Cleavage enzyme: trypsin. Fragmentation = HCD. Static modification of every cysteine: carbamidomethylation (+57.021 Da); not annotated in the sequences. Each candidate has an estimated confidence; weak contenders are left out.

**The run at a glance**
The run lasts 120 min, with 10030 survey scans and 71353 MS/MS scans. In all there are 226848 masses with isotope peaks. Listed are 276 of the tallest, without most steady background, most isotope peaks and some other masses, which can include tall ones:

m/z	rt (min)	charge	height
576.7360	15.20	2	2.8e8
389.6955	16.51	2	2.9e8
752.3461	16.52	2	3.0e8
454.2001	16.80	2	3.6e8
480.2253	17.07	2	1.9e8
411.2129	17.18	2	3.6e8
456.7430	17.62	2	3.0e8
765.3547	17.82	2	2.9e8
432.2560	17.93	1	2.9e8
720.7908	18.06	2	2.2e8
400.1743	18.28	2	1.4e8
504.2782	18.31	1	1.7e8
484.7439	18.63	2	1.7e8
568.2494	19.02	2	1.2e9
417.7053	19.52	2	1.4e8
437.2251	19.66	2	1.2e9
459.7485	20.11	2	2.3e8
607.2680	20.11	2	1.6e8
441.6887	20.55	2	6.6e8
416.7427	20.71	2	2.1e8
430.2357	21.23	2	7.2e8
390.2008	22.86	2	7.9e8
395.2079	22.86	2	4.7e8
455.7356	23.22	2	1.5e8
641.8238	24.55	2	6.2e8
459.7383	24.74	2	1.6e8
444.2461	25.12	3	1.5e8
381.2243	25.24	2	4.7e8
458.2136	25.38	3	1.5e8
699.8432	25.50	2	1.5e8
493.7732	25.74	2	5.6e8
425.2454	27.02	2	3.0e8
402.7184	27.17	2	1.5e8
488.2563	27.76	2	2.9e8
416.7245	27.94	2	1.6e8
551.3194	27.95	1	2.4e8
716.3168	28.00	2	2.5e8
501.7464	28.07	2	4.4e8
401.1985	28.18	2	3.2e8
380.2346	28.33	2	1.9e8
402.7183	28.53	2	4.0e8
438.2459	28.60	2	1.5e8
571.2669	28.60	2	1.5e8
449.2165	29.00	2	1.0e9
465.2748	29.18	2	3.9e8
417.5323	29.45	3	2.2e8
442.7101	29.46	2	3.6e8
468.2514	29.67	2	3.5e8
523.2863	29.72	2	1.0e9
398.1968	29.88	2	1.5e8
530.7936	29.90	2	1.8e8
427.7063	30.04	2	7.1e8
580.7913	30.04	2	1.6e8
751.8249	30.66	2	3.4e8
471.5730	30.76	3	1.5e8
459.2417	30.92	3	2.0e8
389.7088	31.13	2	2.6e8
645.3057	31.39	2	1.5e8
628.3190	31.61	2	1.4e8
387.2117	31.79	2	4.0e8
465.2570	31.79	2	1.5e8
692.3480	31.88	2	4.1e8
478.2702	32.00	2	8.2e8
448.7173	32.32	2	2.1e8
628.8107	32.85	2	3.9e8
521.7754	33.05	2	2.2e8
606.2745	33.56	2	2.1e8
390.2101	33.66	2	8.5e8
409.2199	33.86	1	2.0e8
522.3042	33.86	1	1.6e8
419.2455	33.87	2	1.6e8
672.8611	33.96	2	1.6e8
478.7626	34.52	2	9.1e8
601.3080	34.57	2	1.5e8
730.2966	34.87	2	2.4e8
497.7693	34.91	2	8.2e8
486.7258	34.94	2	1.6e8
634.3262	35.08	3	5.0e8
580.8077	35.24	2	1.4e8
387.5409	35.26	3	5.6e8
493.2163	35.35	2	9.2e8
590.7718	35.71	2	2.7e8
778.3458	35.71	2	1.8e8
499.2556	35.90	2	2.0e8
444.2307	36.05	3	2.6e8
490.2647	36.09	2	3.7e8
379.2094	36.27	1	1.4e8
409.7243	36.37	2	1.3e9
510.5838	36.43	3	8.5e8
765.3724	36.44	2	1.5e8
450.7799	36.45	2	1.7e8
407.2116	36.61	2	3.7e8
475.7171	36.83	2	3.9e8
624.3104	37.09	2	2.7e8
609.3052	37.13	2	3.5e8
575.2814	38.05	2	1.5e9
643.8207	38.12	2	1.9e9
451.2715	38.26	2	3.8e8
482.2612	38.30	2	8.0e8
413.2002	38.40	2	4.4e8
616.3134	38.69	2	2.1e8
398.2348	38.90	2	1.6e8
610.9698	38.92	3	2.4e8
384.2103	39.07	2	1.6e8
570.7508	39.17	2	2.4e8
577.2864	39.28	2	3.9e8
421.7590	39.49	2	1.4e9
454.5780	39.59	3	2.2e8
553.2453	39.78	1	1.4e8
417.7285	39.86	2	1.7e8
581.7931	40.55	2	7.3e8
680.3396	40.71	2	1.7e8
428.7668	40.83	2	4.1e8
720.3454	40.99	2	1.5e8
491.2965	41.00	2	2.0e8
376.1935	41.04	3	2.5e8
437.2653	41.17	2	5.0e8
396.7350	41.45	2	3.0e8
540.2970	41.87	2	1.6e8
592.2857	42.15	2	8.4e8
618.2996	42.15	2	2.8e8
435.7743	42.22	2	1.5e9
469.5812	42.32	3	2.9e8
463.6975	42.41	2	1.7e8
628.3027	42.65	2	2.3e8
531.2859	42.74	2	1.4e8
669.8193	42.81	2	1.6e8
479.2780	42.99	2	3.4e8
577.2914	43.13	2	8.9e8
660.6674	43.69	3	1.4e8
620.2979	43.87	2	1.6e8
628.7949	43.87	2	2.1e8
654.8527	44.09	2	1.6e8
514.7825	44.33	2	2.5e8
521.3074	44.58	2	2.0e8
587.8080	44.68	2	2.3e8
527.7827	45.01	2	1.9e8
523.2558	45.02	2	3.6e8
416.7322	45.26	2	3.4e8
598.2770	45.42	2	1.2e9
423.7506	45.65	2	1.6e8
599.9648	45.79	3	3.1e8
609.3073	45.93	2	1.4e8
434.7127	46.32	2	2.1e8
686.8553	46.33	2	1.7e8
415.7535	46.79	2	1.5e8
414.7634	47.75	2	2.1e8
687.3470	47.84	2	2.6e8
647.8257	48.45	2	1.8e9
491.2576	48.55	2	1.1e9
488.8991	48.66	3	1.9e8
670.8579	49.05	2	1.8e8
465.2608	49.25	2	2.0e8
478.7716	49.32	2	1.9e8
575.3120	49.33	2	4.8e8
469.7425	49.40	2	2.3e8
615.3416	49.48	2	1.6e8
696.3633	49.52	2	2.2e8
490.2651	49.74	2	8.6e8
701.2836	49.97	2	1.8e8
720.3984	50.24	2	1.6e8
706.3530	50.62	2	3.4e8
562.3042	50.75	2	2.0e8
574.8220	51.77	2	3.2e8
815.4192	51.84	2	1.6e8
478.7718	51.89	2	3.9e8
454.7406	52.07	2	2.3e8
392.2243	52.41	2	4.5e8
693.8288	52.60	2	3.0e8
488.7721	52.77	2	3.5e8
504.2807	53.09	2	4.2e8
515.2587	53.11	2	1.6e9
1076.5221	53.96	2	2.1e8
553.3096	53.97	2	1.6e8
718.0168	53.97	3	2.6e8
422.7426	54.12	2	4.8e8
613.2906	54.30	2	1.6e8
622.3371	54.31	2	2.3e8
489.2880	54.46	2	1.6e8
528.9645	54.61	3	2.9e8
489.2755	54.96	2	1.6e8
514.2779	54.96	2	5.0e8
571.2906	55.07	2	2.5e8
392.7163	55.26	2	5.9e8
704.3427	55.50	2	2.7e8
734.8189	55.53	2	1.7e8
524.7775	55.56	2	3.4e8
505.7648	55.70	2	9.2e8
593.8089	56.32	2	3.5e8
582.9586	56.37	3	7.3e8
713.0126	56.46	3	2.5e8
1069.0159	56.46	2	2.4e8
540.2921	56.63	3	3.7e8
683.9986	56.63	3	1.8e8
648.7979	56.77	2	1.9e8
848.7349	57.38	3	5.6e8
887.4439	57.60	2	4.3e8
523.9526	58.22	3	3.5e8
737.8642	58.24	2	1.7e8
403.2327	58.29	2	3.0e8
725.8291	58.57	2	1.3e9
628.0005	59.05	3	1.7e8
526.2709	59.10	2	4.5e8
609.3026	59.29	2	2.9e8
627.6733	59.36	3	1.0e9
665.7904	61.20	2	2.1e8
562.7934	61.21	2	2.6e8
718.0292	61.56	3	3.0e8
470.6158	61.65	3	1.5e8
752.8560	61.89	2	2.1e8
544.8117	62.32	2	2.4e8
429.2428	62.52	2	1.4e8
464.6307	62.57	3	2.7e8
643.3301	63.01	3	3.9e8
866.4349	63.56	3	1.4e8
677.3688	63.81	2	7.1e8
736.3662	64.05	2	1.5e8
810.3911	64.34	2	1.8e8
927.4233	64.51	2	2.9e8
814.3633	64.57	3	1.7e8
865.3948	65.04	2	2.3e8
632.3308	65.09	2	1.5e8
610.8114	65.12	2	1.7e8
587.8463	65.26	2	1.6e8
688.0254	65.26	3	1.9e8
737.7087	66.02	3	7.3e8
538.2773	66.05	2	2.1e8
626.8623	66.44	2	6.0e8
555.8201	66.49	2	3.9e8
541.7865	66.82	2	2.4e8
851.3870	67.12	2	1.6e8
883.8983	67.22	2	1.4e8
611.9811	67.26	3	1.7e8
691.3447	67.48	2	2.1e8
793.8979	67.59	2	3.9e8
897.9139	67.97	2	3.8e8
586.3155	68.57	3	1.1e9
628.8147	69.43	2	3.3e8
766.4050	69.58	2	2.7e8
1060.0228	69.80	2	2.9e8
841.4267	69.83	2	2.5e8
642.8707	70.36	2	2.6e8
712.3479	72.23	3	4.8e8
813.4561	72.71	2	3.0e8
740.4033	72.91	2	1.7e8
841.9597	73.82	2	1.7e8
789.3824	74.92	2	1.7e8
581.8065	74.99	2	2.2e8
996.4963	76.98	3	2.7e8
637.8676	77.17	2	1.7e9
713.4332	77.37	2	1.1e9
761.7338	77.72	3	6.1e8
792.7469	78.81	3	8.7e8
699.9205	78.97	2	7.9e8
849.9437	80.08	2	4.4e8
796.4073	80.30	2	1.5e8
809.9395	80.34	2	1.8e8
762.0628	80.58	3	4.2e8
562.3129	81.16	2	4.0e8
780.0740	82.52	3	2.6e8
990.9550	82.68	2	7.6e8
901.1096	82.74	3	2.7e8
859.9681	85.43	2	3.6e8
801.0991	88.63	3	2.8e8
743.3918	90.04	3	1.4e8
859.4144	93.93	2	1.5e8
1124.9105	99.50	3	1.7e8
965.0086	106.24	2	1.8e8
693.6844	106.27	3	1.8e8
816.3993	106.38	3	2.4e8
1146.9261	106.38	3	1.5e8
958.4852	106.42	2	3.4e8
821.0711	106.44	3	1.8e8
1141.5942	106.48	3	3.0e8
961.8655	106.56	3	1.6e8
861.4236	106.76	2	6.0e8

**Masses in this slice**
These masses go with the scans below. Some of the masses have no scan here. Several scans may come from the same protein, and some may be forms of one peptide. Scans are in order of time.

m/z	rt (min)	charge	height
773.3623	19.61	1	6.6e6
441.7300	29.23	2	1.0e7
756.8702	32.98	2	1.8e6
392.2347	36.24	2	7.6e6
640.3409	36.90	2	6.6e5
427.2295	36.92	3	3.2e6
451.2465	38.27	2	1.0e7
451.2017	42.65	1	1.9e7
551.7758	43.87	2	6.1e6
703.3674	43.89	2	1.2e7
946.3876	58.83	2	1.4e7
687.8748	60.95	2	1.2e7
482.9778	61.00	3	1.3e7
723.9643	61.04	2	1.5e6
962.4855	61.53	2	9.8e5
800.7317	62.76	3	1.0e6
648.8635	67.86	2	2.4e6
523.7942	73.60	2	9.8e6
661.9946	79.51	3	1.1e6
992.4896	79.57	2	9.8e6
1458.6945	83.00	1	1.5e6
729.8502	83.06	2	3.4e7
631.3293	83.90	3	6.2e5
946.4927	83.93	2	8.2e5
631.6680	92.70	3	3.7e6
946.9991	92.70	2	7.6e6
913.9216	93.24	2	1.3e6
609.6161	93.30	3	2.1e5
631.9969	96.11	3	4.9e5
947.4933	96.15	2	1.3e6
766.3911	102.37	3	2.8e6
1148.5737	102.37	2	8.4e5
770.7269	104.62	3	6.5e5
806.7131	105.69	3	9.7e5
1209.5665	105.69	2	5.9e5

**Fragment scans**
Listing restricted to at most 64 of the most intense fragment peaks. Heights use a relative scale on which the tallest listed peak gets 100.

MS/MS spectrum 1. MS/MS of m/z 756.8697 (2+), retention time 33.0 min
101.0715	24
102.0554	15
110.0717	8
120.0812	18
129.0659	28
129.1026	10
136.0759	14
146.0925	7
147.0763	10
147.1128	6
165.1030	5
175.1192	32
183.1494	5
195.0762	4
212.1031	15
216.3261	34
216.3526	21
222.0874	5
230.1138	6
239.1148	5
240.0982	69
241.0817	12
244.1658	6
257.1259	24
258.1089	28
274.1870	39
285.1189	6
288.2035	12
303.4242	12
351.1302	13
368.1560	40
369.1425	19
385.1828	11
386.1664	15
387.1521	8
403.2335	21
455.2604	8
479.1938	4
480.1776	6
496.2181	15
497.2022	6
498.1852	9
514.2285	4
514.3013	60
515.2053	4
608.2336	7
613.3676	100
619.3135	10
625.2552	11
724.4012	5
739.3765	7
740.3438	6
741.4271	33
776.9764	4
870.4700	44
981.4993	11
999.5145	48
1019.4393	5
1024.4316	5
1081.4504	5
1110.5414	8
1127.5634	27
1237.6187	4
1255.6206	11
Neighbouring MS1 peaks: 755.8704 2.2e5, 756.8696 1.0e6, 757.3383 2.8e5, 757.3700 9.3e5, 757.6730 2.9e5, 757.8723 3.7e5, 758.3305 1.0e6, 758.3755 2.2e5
Peak identities: imm. Q 101.0715; a1 102.0554; y1 175.1192; a2 230.1138; b2-18 240.0982; b2-17 241.0817; internal-QQ 257.1259; b2 258.1089; y2 274.1870; b3-18 368.1560; b3-17 369.1425; internal-QQQ 385.1828; b3 386.1664; internal-QEE 387.1521; y3 403.2335; b4-18 496.2181; b4-17 497.2022; b4 514.2285; y5 613.3676; y10-18^2+ 619.3135; b5-18 625.2552; y6-17 724.4012; y6 741.4271; y7 870.4700; y8-18 981.4993; y8 999.5145; y9-17 1110.5414; y9 1127.5634; y10-18 1237.6187; y10 1255.6206
Putative peptide: EQQQEEQPLEVR
Confidence: very high, 99%

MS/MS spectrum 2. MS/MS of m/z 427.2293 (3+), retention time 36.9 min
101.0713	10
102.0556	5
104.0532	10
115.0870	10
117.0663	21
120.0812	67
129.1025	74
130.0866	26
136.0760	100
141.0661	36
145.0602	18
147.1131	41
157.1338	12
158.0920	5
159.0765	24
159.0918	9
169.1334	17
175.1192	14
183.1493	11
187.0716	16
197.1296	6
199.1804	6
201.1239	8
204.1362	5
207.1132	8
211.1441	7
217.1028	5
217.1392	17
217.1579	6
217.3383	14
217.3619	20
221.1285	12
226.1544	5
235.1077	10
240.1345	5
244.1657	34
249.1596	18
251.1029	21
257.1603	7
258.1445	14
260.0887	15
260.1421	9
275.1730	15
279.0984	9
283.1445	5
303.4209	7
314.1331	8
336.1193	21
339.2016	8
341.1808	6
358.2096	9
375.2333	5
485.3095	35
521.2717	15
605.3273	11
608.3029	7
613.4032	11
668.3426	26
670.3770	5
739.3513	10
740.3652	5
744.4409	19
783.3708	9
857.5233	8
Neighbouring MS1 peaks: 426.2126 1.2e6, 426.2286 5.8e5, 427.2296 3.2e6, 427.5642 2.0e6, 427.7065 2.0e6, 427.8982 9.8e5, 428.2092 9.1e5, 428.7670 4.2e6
Peak identities: imm. Q 101.0713; imm. M 104.0532; a2 117.0663; y1-18 129.1025; y1-17 130.0866; imm. Y 136.0760; b2 145.0602; y1 147.1131; y2-18 257.1603; y2-17 258.1445; b3 260.0887; y2 275.1730; internal-GDY 336.1193; internal-PIQ 339.2016; y4 485.3095; y5 613.4032; y6 744.4409; y7 857.5233
Putative peptide: SGDYIMKPIQK
Confidence: very high, 99%

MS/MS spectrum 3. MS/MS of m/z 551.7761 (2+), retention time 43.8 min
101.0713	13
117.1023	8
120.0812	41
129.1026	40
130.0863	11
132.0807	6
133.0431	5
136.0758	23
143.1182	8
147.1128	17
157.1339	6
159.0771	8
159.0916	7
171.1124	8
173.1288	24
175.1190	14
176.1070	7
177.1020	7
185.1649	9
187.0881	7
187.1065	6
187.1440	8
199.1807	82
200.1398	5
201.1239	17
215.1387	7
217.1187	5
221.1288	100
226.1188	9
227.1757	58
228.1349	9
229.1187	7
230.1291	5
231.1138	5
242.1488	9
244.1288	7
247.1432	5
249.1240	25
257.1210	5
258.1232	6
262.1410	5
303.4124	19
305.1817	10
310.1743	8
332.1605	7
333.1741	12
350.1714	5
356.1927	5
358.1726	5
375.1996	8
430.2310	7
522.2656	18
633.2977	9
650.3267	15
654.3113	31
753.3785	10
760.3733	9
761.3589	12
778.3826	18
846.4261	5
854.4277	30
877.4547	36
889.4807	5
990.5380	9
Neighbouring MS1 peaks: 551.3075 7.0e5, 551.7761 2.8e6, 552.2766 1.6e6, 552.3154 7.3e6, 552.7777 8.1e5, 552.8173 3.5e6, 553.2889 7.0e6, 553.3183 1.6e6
Peak identities: imm. F 120.0812; y1-18 129.1026; y1-17 130.0863; imm. Y 136.0758; y1 147.1128; a2 221.1288; b2-18 231.1138; y2-18 244.1288; b2 249.1240; y2 262.1410; b3-18 332.1605; y3 333.1741; b3 350.1714; y6 654.3113; y7 753.3785; y8 854.4277
Putative peptide: TFTVTGYADK
Confidence: very high, 99%

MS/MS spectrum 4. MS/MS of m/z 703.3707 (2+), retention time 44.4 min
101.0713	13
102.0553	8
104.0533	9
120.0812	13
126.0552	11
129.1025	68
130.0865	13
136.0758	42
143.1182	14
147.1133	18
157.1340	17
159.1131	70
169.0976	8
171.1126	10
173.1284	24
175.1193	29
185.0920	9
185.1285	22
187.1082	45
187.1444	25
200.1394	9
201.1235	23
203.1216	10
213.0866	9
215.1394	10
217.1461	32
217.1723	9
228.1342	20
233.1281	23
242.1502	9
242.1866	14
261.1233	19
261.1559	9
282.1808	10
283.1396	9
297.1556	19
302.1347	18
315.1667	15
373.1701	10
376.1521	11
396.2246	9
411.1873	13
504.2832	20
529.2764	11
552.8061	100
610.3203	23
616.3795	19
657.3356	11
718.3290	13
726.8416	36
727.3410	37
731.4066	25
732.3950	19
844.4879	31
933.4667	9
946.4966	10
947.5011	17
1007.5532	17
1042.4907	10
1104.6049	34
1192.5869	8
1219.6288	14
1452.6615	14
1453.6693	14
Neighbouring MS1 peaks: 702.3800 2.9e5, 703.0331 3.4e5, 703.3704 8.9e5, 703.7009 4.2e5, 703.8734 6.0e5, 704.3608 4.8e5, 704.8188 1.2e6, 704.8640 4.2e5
Peak identities: imm. E 102.0553; imm. Y 136.0758; a2 159.1131; b2-18 169.0976; y1 175.1193; b2 187.1082; b3 302.1347; internal-DKE 373.1701; internal-DPY 376.1521; y8^2+ 504.2832; y9^2+ 552.8061; y10^2+ 610.3203; y5 616.3795; y6 731.4066; y7 844.4879; y8 1007.5532; y9 1104.6049; y10 1219.6288
Putative peptide: SVDPYLDKEALR
Confidence: very high, 99%

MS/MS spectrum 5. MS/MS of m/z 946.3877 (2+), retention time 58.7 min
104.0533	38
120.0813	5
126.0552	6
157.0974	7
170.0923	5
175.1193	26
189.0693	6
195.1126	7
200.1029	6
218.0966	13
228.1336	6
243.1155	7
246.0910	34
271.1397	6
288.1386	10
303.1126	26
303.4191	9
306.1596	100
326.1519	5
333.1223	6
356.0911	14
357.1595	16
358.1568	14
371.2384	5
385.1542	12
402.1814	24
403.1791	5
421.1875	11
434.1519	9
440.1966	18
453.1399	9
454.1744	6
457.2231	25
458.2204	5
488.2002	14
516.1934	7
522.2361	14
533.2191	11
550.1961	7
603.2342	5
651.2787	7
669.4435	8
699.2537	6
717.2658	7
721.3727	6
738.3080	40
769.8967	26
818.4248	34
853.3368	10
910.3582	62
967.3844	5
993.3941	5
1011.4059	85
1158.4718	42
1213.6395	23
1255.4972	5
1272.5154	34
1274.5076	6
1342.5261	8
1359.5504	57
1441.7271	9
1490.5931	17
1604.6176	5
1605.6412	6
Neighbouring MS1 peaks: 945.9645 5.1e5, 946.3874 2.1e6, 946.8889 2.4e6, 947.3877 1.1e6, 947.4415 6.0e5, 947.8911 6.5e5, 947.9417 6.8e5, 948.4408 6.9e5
Peak identities: nothing assigned
Putative peptide: not identified

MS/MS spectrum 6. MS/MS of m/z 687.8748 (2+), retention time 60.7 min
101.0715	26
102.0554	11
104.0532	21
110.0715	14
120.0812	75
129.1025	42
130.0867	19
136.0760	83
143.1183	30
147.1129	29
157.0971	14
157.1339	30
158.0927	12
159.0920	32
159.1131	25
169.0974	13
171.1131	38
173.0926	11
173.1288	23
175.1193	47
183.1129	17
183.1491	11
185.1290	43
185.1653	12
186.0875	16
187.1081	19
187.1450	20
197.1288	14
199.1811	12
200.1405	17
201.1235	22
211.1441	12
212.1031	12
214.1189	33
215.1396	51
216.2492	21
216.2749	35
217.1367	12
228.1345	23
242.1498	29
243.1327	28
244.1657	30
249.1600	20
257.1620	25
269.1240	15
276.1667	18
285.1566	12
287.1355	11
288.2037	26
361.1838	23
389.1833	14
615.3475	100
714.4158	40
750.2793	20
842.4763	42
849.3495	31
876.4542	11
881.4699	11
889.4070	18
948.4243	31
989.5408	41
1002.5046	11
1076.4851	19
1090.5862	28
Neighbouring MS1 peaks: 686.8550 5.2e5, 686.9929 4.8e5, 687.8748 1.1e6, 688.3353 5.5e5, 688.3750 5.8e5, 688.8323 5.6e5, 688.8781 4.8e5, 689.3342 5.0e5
Peak identities: imm. Q 101.0715; imm. E 102.0554; imm. F 120.0812; a2 129.1025; b2 157.0971; y1-17 158.0927; y1 175.1193; internal-GGA 186.0875; b3 214.1189; a4 257.1620; b4 285.1566; internal-GGAT 287.1355; y2 288.2037; y5 615.3475; y6 714.4158; y7 842.4763; y8 989.5408; y9 1090.5862
Putative peptide: VGGATFQVPTEIR
Confidence: very high, 99%

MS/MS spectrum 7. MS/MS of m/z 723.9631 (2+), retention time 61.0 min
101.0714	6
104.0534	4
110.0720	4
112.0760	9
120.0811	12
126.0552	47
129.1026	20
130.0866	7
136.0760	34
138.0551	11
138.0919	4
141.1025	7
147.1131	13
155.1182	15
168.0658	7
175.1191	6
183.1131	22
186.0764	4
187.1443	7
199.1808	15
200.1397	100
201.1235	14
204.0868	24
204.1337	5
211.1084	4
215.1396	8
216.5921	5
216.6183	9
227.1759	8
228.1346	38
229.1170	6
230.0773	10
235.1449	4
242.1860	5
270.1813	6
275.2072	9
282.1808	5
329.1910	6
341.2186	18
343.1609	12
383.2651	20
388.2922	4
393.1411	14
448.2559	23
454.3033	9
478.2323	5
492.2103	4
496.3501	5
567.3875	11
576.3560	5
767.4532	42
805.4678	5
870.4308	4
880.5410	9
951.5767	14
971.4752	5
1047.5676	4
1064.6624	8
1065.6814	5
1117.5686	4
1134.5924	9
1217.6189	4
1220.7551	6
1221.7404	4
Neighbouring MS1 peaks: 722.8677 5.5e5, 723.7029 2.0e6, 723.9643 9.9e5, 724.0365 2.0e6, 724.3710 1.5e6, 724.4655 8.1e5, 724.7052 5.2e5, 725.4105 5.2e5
Peak identities: y1 175.1191; a2 199.1808; b2 227.1759; y3 329.1910; b3 383.2651; b4 496.3501; b5 567.3875; y7 767.4532; y8 880.5410; y9 951.5767; y10 1064.6624; y11 1220.7551
Putative peptide: IIK(+27.99)LAIPVNKPGR
Confidence: high, 90%

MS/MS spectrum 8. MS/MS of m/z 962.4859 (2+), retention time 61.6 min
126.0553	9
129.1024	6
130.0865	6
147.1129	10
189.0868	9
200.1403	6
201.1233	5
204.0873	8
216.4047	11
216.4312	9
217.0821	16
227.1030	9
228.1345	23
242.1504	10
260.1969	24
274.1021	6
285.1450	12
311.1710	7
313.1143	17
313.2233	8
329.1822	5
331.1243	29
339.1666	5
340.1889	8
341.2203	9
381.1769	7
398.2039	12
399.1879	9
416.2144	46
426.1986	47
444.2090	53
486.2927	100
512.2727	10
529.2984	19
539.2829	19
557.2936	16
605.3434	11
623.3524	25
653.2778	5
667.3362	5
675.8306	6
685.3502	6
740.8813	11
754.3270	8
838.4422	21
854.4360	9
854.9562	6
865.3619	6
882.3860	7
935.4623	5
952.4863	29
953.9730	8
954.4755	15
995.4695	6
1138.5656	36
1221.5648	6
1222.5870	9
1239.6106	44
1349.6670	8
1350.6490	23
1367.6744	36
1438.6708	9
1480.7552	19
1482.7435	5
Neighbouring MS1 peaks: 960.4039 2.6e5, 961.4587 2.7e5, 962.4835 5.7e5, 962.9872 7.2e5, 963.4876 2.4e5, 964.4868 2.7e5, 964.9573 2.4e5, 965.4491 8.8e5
Peak identities: y1-18 129.1024; y1-17 130.0865; y1 147.1129; a2 189.0868; b2 217.0821; internal-PE 227.1030; internal-GGL 228.1345; internal-IQ 242.1504; y2 260.1969; b3 274.1021; b4-18 313.1143; b4 331.1243; internal-PEL 340.1889; internal-GGLI 341.2203; a5 416.2144; b5-18 426.1986; b5 444.2090; y4 486.2927; a6 529.2984; b6-18 539.2829; b6 557.2936; y5-18 605.3434; y5 623.3524; b7-18 667.3362; y11-17^2+ 675.8306; b7 685.3502; y12^2+ 740.8813; y7 838.4422; y8-17 935.4623; y8 952.4863; parent-17^2+ 953.9730; b9-18 954.4755; y9 1138.5656; y10-17 1222.5870; y10 1239.6106; y11-18 1349.6670; y11-17 1350.6490; y11 1367.6744; b13 1438.6708; y12 1480.7552
Putative peptide: SEGGLIQTWNSQHPELK
Confidence: very high, 99%

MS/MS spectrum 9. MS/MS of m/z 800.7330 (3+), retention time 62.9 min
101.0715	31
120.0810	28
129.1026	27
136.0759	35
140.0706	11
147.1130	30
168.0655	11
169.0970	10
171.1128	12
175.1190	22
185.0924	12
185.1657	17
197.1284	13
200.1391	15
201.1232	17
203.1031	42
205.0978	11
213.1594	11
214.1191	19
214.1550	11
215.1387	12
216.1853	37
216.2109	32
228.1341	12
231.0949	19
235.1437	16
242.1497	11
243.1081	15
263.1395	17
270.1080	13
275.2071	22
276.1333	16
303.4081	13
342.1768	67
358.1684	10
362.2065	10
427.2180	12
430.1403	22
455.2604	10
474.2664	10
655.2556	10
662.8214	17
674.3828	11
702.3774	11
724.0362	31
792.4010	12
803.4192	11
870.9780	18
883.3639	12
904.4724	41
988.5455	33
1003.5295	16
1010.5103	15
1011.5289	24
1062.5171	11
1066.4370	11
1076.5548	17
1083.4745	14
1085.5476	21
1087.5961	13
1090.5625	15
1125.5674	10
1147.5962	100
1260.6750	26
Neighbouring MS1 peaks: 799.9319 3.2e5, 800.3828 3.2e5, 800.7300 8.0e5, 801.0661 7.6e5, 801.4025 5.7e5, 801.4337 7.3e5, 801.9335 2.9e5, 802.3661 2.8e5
Peak identities: imm. Q 101.0715; imm. F 120.0810; y1-18 129.1026; y1 147.1130; b2 171.1128; a3 200.1391; b3 228.1341; y6^2+ 362.2065; b5 455.2604
Putative peptide: GLGINEEVQPSM(+15.99)ESSTKFSDVK with an M+2 precursor
Confidence: very low, 30%
Also possible: other - moderate, 70%

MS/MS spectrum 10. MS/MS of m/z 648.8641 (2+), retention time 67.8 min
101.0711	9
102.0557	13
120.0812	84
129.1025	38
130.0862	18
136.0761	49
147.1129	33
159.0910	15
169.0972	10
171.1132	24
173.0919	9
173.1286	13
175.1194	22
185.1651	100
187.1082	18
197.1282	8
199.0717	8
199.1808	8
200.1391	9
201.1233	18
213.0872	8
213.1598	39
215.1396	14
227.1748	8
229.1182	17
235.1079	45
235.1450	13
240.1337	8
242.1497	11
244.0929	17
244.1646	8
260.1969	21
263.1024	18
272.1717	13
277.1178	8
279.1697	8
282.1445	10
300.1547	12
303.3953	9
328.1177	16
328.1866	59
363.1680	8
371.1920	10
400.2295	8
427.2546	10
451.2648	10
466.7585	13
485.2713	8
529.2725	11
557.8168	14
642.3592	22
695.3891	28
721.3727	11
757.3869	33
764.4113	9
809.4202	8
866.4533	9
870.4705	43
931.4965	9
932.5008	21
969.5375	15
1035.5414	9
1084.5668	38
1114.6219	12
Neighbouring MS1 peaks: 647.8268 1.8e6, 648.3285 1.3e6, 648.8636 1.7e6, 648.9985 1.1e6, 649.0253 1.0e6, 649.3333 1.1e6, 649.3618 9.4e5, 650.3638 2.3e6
Peak identities: imm. Q 101.0711; imm. E 102.0557; y1 175.1194; a2 185.1651; b2 213.1598; y2 272.1717; b3 328.1866; internal-LEQ 371.1920; y3 400.2295; b4 427.2546; y8^2+ 485.2713; y4 529.2725; y5 642.3592; y6 757.3869; y7 870.4705; y8 969.5375; y9 1084.5668
Putative peptide: VLDVIDLEQPR
Confidence: very high, 99%

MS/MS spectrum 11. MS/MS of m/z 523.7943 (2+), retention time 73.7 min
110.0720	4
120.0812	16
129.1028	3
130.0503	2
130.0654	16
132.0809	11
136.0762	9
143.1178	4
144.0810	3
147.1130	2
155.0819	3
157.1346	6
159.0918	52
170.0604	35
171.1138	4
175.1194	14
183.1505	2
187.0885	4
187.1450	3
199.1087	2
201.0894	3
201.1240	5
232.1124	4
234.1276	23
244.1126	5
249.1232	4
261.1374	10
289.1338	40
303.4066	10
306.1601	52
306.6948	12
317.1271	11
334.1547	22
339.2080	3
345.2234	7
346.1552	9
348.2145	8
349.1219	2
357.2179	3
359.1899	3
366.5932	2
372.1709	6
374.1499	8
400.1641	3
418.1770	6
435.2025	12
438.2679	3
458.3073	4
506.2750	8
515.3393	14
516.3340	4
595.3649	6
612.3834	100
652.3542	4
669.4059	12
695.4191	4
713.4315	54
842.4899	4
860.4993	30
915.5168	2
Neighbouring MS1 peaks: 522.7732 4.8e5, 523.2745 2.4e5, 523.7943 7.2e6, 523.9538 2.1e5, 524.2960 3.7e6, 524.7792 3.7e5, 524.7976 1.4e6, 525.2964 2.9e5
Peak identities: imm. F 120.0812; internal-GI-28 143.1178; internal-PG 155.0819; imm. W 159.0918; internal-GI 171.1138; y1 175.1194; internal-TP 199.1087; internal-FT 249.1232; a2 306.1601; y6^2+ 306.6948; b2 334.1547; y3 345.2234; y7-18^2+ 348.2145; y7^2+ 357.2179; b3 435.2025; internal-PGIGL 438.2679; y4 458.3073; y6 612.3834; y7-18 695.4191; y7 713.4315; y8-18 842.4899; y8 860.4993
Putative peptide: WFTPGIGLR
Confidence: very high, 99%

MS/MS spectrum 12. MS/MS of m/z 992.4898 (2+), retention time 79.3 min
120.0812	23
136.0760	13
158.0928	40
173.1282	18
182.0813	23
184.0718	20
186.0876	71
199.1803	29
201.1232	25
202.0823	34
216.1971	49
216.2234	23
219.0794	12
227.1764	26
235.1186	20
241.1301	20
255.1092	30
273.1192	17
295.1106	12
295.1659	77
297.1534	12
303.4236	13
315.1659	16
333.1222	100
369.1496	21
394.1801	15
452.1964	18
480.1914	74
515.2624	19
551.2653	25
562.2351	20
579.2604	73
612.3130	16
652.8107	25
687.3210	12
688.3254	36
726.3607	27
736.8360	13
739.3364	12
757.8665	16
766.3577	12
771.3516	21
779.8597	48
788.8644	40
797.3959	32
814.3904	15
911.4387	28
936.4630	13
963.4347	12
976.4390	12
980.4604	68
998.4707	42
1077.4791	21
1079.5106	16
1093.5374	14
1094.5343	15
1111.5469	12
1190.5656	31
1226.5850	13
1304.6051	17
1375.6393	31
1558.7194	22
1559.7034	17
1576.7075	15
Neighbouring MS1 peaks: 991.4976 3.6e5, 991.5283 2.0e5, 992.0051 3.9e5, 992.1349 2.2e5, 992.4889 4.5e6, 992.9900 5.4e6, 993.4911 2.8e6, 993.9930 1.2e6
Peak identities: imm. F 120.0812; imm. Y 136.0760; a2 158.0928; internal-SI-28 173.1282; y1 182.0813; internal-NS-18 184.0718; b2 186.0876; internal-II-28 199.1803; internal-SI 201.1232; internal-NS 202.0823; internal-AM(+15.99) 219.0794; internal-II 227.1764; internal-PH 235.1186; internal-ANS-18 255.1092; internal-ANS 273.1192; internal-M(+15.99)F 295.1106; y2 295.1659; internal-NSI-18 297.1534; internal-NSI 315.1659; b3 333.1222; internal-M(+15.99)FV 394.1801; a4 452.1964; b4 480.1914; b5-64 515.2624; a5 551.2653; b5-17 562.2351; b5 579.2604; b6-64 612.3130; b11^2+ 652.8107; b12^2+ 688.3254; internal-PHYTLN 726.3607; b13-17^2+ 736.8360; b14-18^2+ 779.8597; b14^2+ 788.8644; b8 976.4390; b9 1077.4791; b10 1190.5656; b11 1304.6051; b12 1375.6393; b14-18 1558.7194; b14-17 1559.7034; b14 1576.7075
Putative peptide: NAM(+15.99)FVPHYTLNANSIIY
Confidence: very high, 99%

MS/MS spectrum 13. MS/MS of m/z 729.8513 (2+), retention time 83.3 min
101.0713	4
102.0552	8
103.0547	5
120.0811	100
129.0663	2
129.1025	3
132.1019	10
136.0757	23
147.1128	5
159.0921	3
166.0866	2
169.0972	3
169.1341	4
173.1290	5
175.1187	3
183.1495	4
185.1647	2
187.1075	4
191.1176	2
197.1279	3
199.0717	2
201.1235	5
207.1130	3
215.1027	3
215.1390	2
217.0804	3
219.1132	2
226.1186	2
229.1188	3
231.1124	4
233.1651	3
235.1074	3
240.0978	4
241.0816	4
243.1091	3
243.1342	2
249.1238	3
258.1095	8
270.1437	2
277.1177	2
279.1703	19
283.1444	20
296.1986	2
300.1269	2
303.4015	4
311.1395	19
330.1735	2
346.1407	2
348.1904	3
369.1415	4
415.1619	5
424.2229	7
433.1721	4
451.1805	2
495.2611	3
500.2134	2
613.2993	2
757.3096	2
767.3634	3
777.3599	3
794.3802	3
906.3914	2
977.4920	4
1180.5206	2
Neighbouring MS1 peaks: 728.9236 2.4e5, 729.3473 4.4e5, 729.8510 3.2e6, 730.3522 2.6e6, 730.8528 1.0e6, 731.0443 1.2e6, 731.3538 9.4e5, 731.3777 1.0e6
Peak identities: imm. Q 101.0713; imm. E 102.0552; imm. F 120.0811; internal-AG 129.0663; y1 132.1019; imm. Y 136.0757; internal-QE-18 240.0978; internal-NQ 243.1091; internal-EF-28 249.1238; internal-QE 258.1095; internal-EF 277.1177; y2 279.1703; a2 283.1444; b2 311.1395; internal-YLA 348.1904; b3 424.2229; b4 495.2611; internal-NQEQ 500.2134; b7-17 777.3599; b7 794.3802; b8-17 906.3914; b10 1180.5206
Putative peptide: FYLAGNQEQEFL
Confidence: very high, 99%

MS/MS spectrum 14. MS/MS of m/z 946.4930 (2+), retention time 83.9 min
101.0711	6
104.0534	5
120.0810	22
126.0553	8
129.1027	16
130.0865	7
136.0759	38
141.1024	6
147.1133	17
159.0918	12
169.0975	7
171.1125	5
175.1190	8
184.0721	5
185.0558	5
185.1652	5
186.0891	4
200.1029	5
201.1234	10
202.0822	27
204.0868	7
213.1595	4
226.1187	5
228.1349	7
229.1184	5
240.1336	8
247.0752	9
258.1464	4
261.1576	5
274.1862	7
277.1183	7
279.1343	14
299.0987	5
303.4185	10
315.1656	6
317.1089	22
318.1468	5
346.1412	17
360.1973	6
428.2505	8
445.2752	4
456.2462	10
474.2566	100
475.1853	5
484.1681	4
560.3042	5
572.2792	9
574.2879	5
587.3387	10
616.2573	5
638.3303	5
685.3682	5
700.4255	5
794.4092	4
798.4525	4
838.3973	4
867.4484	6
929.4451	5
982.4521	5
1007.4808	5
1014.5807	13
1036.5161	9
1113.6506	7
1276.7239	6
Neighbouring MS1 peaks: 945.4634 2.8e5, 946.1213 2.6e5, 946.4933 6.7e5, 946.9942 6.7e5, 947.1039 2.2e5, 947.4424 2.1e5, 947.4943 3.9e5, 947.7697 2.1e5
Peak identities: imm. Q 101.0711; y1-18 129.1027; y1-17 130.0865; imm. Y 136.0759; y1 147.1133; internal-LG 171.1125; b2-18 184.0721; b2-17 185.0558; internal-VL-28 185.1652; internal-DL-28 201.1234; b2 202.0822; internal-VL 213.1595; internal-QV 228.1349; internal-DL 229.1184; y2-18 258.1464; b3-18 299.0987; internal-VSQ 315.1656; b3 317.1089; internal-SQVL 428.2505; y4-18 456.2462; y4 474.2566; y5 587.3387; b6 616.2573; y6 700.4255; y9 1014.5807; y10 1113.6506; y11 1276.7239
Putative peptide: NSDLGEYVSQVLIPTEK
Confidence: very high, 99%

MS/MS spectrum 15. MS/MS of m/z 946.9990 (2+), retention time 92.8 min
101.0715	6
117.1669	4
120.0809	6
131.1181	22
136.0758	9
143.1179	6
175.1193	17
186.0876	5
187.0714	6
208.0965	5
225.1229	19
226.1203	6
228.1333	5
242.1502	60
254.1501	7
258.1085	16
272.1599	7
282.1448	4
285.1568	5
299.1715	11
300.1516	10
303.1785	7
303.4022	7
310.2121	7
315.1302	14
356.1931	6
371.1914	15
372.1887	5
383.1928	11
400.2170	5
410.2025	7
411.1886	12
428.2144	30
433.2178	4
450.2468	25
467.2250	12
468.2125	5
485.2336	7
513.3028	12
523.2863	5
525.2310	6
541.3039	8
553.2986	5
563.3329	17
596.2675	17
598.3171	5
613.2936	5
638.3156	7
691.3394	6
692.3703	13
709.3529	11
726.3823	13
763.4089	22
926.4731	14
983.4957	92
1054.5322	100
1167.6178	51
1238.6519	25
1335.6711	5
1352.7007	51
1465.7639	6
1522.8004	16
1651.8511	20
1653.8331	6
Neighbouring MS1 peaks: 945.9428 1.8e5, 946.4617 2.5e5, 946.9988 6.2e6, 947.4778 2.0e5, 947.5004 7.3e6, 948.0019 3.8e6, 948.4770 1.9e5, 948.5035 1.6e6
Peak identities: imm. Q 101.0715; imm. F 120.0809; imm. Y 136.0758; y1 175.1193; internal-NA 186.0876; internal-EG 187.0714; b2-17 225.1229; internal-IN 228.1333; b2 242.1502; internal-QE 258.1085; internal-GIN 285.1568; internal-INA 299.1715; y2 303.1785; internal-QEG 315.1302; internal-GINA 356.1931; b3 371.1914; a4 400.2170; b4-18 410.2025; b4-17 411.1886; b4 428.2144; y3-17 433.2178; y3 450.2468; a5 513.3028; b5-18 523.2863; b5 541.3039; y4 563.3329; b6-17 638.3156; y5 692.3703; b7-17 709.3529; b7 726.3823; y6 763.4089; y7 926.4731; y8 983.4957; y9 1054.5322; y10 1167.6178; y11 1238.6519; y12-17 1335.6711; y12 1352.7007; y13 1465.7639; y14 1522.8004; y15 1651.8511
Putative peptide: IQEGINALAGYAEIFQR
Confidence: very high, 99%

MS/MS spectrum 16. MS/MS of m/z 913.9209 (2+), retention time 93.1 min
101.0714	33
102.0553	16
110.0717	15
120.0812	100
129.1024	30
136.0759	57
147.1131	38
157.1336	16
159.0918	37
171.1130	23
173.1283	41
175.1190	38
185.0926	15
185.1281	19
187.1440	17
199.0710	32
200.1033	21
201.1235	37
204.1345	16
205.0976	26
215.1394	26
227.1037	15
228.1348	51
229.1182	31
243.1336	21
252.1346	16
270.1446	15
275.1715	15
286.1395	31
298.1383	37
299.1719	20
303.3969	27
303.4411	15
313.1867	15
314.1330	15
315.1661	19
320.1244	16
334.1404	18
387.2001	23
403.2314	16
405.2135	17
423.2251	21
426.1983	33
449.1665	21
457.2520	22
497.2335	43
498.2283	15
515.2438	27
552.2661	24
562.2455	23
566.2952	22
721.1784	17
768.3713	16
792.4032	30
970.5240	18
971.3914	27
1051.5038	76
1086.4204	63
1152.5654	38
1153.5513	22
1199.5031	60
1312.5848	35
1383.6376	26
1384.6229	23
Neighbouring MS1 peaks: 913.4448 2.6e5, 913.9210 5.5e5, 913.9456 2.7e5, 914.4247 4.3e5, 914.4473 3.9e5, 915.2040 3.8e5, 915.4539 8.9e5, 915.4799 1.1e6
Peak identities: imm. Q 101.0714; a1 102.0553; imm. F 120.0812; y1-18 129.1024; y1 147.1131; b2-18 199.0710; b3-18 298.1383; internal-VQA 299.1719; internal-QAL 313.1867; internal-SVQ 315.1661; y3-18 405.2135; y3 423.2251; b4-18 426.1983; b5-18 497.2335; b5 515.2438; y4 552.2661; y7 971.3914; y8 1086.4204; y9 1199.5031; y10 1312.5848; y11 1383.6376
Putative peptide: ESVQALIDCMQEFEK
Confidence: very high, 99%

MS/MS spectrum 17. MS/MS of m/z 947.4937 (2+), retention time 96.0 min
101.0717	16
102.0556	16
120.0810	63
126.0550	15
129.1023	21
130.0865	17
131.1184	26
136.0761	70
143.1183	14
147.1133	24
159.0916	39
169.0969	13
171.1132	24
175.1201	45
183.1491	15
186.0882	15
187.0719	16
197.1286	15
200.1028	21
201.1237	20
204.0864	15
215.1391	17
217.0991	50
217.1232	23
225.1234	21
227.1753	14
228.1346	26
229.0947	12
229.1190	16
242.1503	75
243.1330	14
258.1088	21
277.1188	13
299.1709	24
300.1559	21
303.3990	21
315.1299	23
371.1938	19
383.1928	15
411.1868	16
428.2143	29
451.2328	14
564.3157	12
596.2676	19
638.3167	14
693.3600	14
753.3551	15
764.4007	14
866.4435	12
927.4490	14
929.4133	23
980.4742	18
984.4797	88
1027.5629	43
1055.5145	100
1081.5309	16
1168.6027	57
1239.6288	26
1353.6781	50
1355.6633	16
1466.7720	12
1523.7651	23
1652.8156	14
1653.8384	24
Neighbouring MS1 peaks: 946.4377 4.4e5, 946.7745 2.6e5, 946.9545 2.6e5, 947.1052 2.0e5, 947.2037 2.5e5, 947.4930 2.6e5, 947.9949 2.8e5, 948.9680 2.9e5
Compared with scan 15, this peptide measures about 0.99 Da heavier. Shared peaks include that scan's b2, b3, b4 and y1. Shifted by that mass: scan 15's y3 to 451.2328, y4 to 564.3157, y5 to 693.3600, y6 to 764.4007, y7 to 927.4490.
Peak identities: imm. Q 101.0717; imm. E 102.0556; imm. F 120.0810; imm. Y 136.0761; internal-GI-28 143.1183; internal-GI 171.1132; y1 175.1201; internal-NA 186.0882; internal-EG 187.0719; internal-EI-28 215.1391; b2-17 225.1234; internal-IN 228.1346; b2 242.1503; internal-EI 243.1330; internal-QE 258.1088; internal-FQ(+0.98) 277.1188; internal-INA 299.1709; internal-EGI 300.1559; internal-QEG 315.1299; b3 371.1938; b4-17 411.1868; b4 428.2143; y3 451.2328; y4 564.3157; b6-17 638.3167; y5 693.3600; y6 764.4007; y7 927.4490; y8 984.4797; y9 1055.5145; y10 1168.6027; y11 1239.6288; y12 1353.6781; y13 1466.7720; y14 1523.7651; y15 1652.8156
Putative peptide: IQEGINALAGYAEIFQ(+0.98)R
Confidence: very high, 98%

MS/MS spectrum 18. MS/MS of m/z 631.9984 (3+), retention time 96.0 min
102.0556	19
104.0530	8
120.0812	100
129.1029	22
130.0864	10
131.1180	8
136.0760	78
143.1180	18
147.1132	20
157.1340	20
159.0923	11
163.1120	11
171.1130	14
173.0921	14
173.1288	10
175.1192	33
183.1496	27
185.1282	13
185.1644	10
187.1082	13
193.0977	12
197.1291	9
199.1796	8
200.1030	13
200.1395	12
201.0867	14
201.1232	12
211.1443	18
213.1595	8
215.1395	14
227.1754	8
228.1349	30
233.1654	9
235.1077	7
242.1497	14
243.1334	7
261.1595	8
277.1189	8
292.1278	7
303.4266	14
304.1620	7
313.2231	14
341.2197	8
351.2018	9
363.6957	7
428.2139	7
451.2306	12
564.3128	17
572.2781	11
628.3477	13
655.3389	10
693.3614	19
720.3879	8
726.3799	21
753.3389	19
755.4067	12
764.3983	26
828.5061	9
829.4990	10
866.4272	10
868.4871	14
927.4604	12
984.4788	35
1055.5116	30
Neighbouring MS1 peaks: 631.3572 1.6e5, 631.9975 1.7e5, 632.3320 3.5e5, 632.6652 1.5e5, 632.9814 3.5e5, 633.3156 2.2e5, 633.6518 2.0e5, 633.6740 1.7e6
The same neutral mass as scan 17, at another charge and at about the same time. Recurring here: scan 17's y1, y3, y4, y5, y6, y7, y8 and y9.
Peak identities: imm. E 102.0556; imm. F 120.0812; imm. Y 136.0760; internal-GI-28 143.1180; internal-AL-28 157.1340; internal-GI 171.1130; internal-AE-28 173.0921; y1 175.1192; internal-AL 185.1282; internal-IN-28 200.1395; internal-AE 201.0867; internal-EI-28 215.1395; internal-IN 228.1349; internal-IF-28 233.1654; internal-YA 235.1077; b2 242.1497; internal-EI 243.1334; internal-IF 261.1595; internal-FQ(+0.98) 277.1189; internal-AGY 292.1278; y2 304.1620; b4 428.2139; y3 451.2306; y4 564.3128; b6 655.3389; y5 693.3614; b7 726.3799; y6 764.3983; y7 927.4604; y8 984.4788; y9 1055.5116
Putative peptide: IQEGINALAGYAEIFQ(+0.98)R
Confidence: very high, 99%

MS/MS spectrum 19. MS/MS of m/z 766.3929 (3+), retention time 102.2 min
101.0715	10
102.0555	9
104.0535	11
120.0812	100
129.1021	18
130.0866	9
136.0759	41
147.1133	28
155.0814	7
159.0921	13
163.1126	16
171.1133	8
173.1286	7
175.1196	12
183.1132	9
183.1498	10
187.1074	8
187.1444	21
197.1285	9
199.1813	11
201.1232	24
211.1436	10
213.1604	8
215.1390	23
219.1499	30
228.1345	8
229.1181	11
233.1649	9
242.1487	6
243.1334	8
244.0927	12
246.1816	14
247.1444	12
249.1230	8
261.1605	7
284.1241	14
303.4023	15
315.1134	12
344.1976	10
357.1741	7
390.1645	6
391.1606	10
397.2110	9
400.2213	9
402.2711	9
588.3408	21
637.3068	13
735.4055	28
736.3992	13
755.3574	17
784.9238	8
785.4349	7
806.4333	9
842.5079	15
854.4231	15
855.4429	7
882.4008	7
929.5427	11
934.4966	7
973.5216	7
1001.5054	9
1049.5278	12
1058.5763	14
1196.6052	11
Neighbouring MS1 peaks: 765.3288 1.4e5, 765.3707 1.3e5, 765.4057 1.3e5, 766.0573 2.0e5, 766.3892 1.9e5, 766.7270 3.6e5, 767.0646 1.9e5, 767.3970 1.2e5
Peak identities: imm. Q 101.0715; imm. E 102.0555; imm. F 120.0812; y1-18 129.1021; y1-17 130.0866; y1 147.1133; y3^2+ 173.1286; a2 219.1499; internal-GEG 244.0927; y2 246.1816; b2 247.1444; internal-PGE 284.1241; b3 344.1976; internal-FDQ 391.1606; internal-PGEL 397.2110; y4 402.2711; y6 588.3408; y7 735.4055; y8 806.4333; y9 934.4966; b9 1001.5054; y10 1049.5278; y11 1196.6052
Putative peptide: FVPGELTQEVFDQAFGEGVVK with an M+1 precursor
Confidence: very high, 99%

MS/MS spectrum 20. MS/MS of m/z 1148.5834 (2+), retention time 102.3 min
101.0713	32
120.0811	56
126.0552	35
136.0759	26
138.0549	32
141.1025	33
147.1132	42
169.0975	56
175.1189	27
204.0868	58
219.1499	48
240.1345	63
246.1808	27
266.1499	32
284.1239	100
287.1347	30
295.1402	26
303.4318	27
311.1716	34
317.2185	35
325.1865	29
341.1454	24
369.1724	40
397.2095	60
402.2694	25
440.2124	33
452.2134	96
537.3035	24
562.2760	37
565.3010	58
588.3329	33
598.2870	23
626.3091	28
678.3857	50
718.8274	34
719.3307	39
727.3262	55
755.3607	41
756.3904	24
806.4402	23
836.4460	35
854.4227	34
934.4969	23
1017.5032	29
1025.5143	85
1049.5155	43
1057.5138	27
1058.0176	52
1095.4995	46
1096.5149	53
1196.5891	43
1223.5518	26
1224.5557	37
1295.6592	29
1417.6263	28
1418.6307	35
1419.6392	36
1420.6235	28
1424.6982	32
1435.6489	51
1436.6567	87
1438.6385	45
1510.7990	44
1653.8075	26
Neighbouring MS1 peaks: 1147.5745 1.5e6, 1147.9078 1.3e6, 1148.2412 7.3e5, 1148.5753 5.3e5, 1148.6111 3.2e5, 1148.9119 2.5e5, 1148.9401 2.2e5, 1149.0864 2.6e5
Peak identities: imm. Q 101.0713; imm. F 120.0811; y1 147.1132; a2 219.1499; y2 246.1808; internal-PGE 284.1239; internal-PGEL 397.2095; y4 402.2694; y6 588.3329; internal-PGELTQ 626.3091; y8 806.4402; y9 934.4969; y19^2+ 1025.5143; y10 1049.5155; y11 1196.5891; y12 1295.6592; y13 1424.6982; y15 1653.8075
Putative peptide: FVPGELTQEVFDQAFGEGVVK
Confidence: very high, 99%

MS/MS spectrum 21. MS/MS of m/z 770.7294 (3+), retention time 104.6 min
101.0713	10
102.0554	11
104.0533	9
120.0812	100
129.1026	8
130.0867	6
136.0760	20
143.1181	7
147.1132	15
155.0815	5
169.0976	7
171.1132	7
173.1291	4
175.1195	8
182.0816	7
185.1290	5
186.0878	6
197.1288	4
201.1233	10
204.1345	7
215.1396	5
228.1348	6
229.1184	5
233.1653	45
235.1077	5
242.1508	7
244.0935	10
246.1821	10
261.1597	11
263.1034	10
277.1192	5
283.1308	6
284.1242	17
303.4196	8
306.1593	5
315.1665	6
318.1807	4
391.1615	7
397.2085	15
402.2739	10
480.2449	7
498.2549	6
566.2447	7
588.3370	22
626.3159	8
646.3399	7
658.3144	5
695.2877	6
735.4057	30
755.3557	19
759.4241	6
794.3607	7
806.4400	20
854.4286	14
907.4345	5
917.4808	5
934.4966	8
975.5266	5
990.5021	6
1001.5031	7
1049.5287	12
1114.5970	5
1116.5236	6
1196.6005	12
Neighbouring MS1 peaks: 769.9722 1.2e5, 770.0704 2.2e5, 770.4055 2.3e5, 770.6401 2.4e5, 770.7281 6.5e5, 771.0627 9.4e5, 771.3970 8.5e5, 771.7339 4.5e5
Relative to scan 20, this peptide measures about 14.01 Da heavier. The peaks in common include that scan's y1, y2, y4, y6, y8, y9, y10 and y11.
Peak identities: imm. Q 101.0713; imm. E 102.0554; imm. F 120.0812; y1-18 129.1026; y1-17 130.0867; y1 147.1132; y3^2+ 173.1291; internal-GEG 244.0935; y2 246.1821; internal-PGE 284.1242; internal-FDQ 391.1615; internal-PGEL 397.2085; y4 402.2739; internal-PGELT 498.2549; y6 588.3370; internal-PGELTQ 626.3159; y7 735.4057; y8 806.4400; y9-17 917.4808; y9 934.4966; y10 1049.5287; y11 1196.6005
Putative peptide: FVPGELTQE(+14.02)VFDQAFGEGVVK
Confidence: low, 55%
Also possible: FVPGE(+14.02)LTQEVFDQAFGEGVVK - very low, 15%; other - very low, 30%

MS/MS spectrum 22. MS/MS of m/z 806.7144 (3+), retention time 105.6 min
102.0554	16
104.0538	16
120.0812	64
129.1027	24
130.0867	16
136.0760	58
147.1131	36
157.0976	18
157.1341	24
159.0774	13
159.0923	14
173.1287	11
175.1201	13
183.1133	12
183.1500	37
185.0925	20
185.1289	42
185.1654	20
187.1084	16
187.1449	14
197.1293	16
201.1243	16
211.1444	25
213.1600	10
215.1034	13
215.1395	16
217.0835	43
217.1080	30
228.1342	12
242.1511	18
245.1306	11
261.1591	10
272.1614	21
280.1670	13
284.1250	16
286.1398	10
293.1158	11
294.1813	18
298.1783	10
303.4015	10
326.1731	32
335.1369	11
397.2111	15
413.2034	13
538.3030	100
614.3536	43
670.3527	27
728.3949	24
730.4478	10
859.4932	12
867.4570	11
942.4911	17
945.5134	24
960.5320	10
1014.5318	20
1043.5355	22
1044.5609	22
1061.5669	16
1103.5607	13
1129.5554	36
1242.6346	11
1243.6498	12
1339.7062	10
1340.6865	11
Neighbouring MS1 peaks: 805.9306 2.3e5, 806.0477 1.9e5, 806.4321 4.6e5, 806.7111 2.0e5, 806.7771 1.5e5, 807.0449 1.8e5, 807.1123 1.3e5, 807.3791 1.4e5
Peak identities: imm. E 102.0554; imm. M 104.0538; imm. F 120.0812; y1-18 129.1027; y1-17 130.0867; imm. Y 136.0760; y1 147.1131; y2-17 201.1243; internal-PGE 284.1250; b3 335.1369; internal-PGEL 397.2111; y6 614.3536; y7 728.3949; y9 942.4911; y10 1043.5355
Putative peptide: YGNLFDMYEEITDVNPGELAK
Confidence: high, 90%

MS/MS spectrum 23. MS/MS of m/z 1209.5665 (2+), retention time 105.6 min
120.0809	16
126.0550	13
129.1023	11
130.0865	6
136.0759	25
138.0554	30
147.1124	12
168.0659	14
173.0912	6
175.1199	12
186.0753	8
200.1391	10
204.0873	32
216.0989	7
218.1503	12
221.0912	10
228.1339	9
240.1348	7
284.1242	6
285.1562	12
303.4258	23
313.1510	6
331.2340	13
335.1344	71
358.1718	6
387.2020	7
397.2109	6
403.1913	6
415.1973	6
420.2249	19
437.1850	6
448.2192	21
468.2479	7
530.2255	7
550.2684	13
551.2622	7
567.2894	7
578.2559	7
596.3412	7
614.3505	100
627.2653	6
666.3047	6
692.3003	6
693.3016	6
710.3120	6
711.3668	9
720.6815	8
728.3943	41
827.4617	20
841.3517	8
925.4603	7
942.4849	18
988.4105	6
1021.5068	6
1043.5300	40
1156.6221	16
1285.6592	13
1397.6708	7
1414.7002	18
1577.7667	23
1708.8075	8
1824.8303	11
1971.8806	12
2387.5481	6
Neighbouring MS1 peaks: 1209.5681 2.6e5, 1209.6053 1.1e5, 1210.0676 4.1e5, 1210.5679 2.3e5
Same neutral mass as scan 22, in a different charge state and at about the same time. Shared peaks include that scan's b3, y1, y6, y7, y9 and y10.
Peak identities: imm. F 120.0809; y1-18 129.1023; y1-17 130.0865; imm. Y 136.0759; y1 147.1124; y2-18 200.1391; y2 218.1503; b2 221.0912; internal-NL 228.1339; internal-PGE 284.1242; internal-GNL 285.1562; y3 331.2340; b3 335.1344; a4 420.2249; b4 448.2192; internal-PGELA 468.2479; b5-17 578.2559; y6-18 596.3412; y6 614.3505; b6-18 692.3003; b6 710.3120; y7-17 711.3668; y7 728.3943; y8 827.4617; b7 841.3517; y9-17 925.4603; y9 942.4849; y10 1043.5300; y11 1156.6221; y12 1285.6592; y13-17 1397.6708; y13 1414.7002; y14 1577.7667; y15 1708.8075
Putative peptide: YGNLFDMYEEITDVNPGELAK
Confidence: very high, 99%

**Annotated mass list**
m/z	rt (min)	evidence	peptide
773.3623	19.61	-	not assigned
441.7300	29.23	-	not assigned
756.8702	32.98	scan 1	EQQQEEQPLEVR
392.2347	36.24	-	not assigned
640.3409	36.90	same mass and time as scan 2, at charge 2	SGDYIMKPIQK
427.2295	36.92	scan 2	SGDYIMKPIQK
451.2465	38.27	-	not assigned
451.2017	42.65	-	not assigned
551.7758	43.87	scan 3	TFTVTGYADK
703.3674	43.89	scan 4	SVDPYLDKEALR
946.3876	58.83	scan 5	not assigned
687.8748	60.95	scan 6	VGGATFQVPTEIR
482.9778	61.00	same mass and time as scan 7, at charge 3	IIK(+27.99)LAIPVNKPGR
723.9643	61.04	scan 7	IIK(+27.99)LAIPVNKPGR
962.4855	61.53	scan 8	SEGGLIQTWNSQHPELK
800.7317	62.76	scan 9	GLGINEEVQPSM(+15.99)ESSTKFSDVK with an M+2 precursor (only a guess)
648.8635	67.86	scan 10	VLDVIDLEQPR
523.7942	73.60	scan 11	WFTPGIGLR
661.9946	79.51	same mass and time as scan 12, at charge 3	NAM(+15.99)FVPHYTLNANSIIY
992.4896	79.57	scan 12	NAM(+15.99)FVPHYTLNANSIIY
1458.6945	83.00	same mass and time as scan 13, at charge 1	FYLAGNQEQEFL
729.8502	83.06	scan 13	FYLAGNQEQEFL
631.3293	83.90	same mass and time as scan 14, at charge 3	NSDLGEYVSQVLIPTEK
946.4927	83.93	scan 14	NSDLGEYVSQVLIPTEK
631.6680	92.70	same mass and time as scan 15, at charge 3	IQEGINALAGYAEIFQR
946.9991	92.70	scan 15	IQEGINALAGYAEIFQR
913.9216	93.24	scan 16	ESVQALIDCMQEFEK
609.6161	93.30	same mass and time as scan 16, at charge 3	ESVQALIDCMQEFEK
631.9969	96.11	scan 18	IQEGINALAGYAEIFQ(+0.98)R
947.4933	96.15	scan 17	IQEGINALAGYAEIFQ(+0.98)R
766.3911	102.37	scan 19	FVPGELTQEVFDQAFGEGVVK with an M+1 precursor
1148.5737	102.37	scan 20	FVPGELTQEVFDQAFGEGVVK
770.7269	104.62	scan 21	FVPGELTQE(+14.02)VFDQAFGEGVVK (uncertain)
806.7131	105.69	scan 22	YGNLFDMYEEITDVNPGELAK
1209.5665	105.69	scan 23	YGNLFDMYEEITDVNPGELAK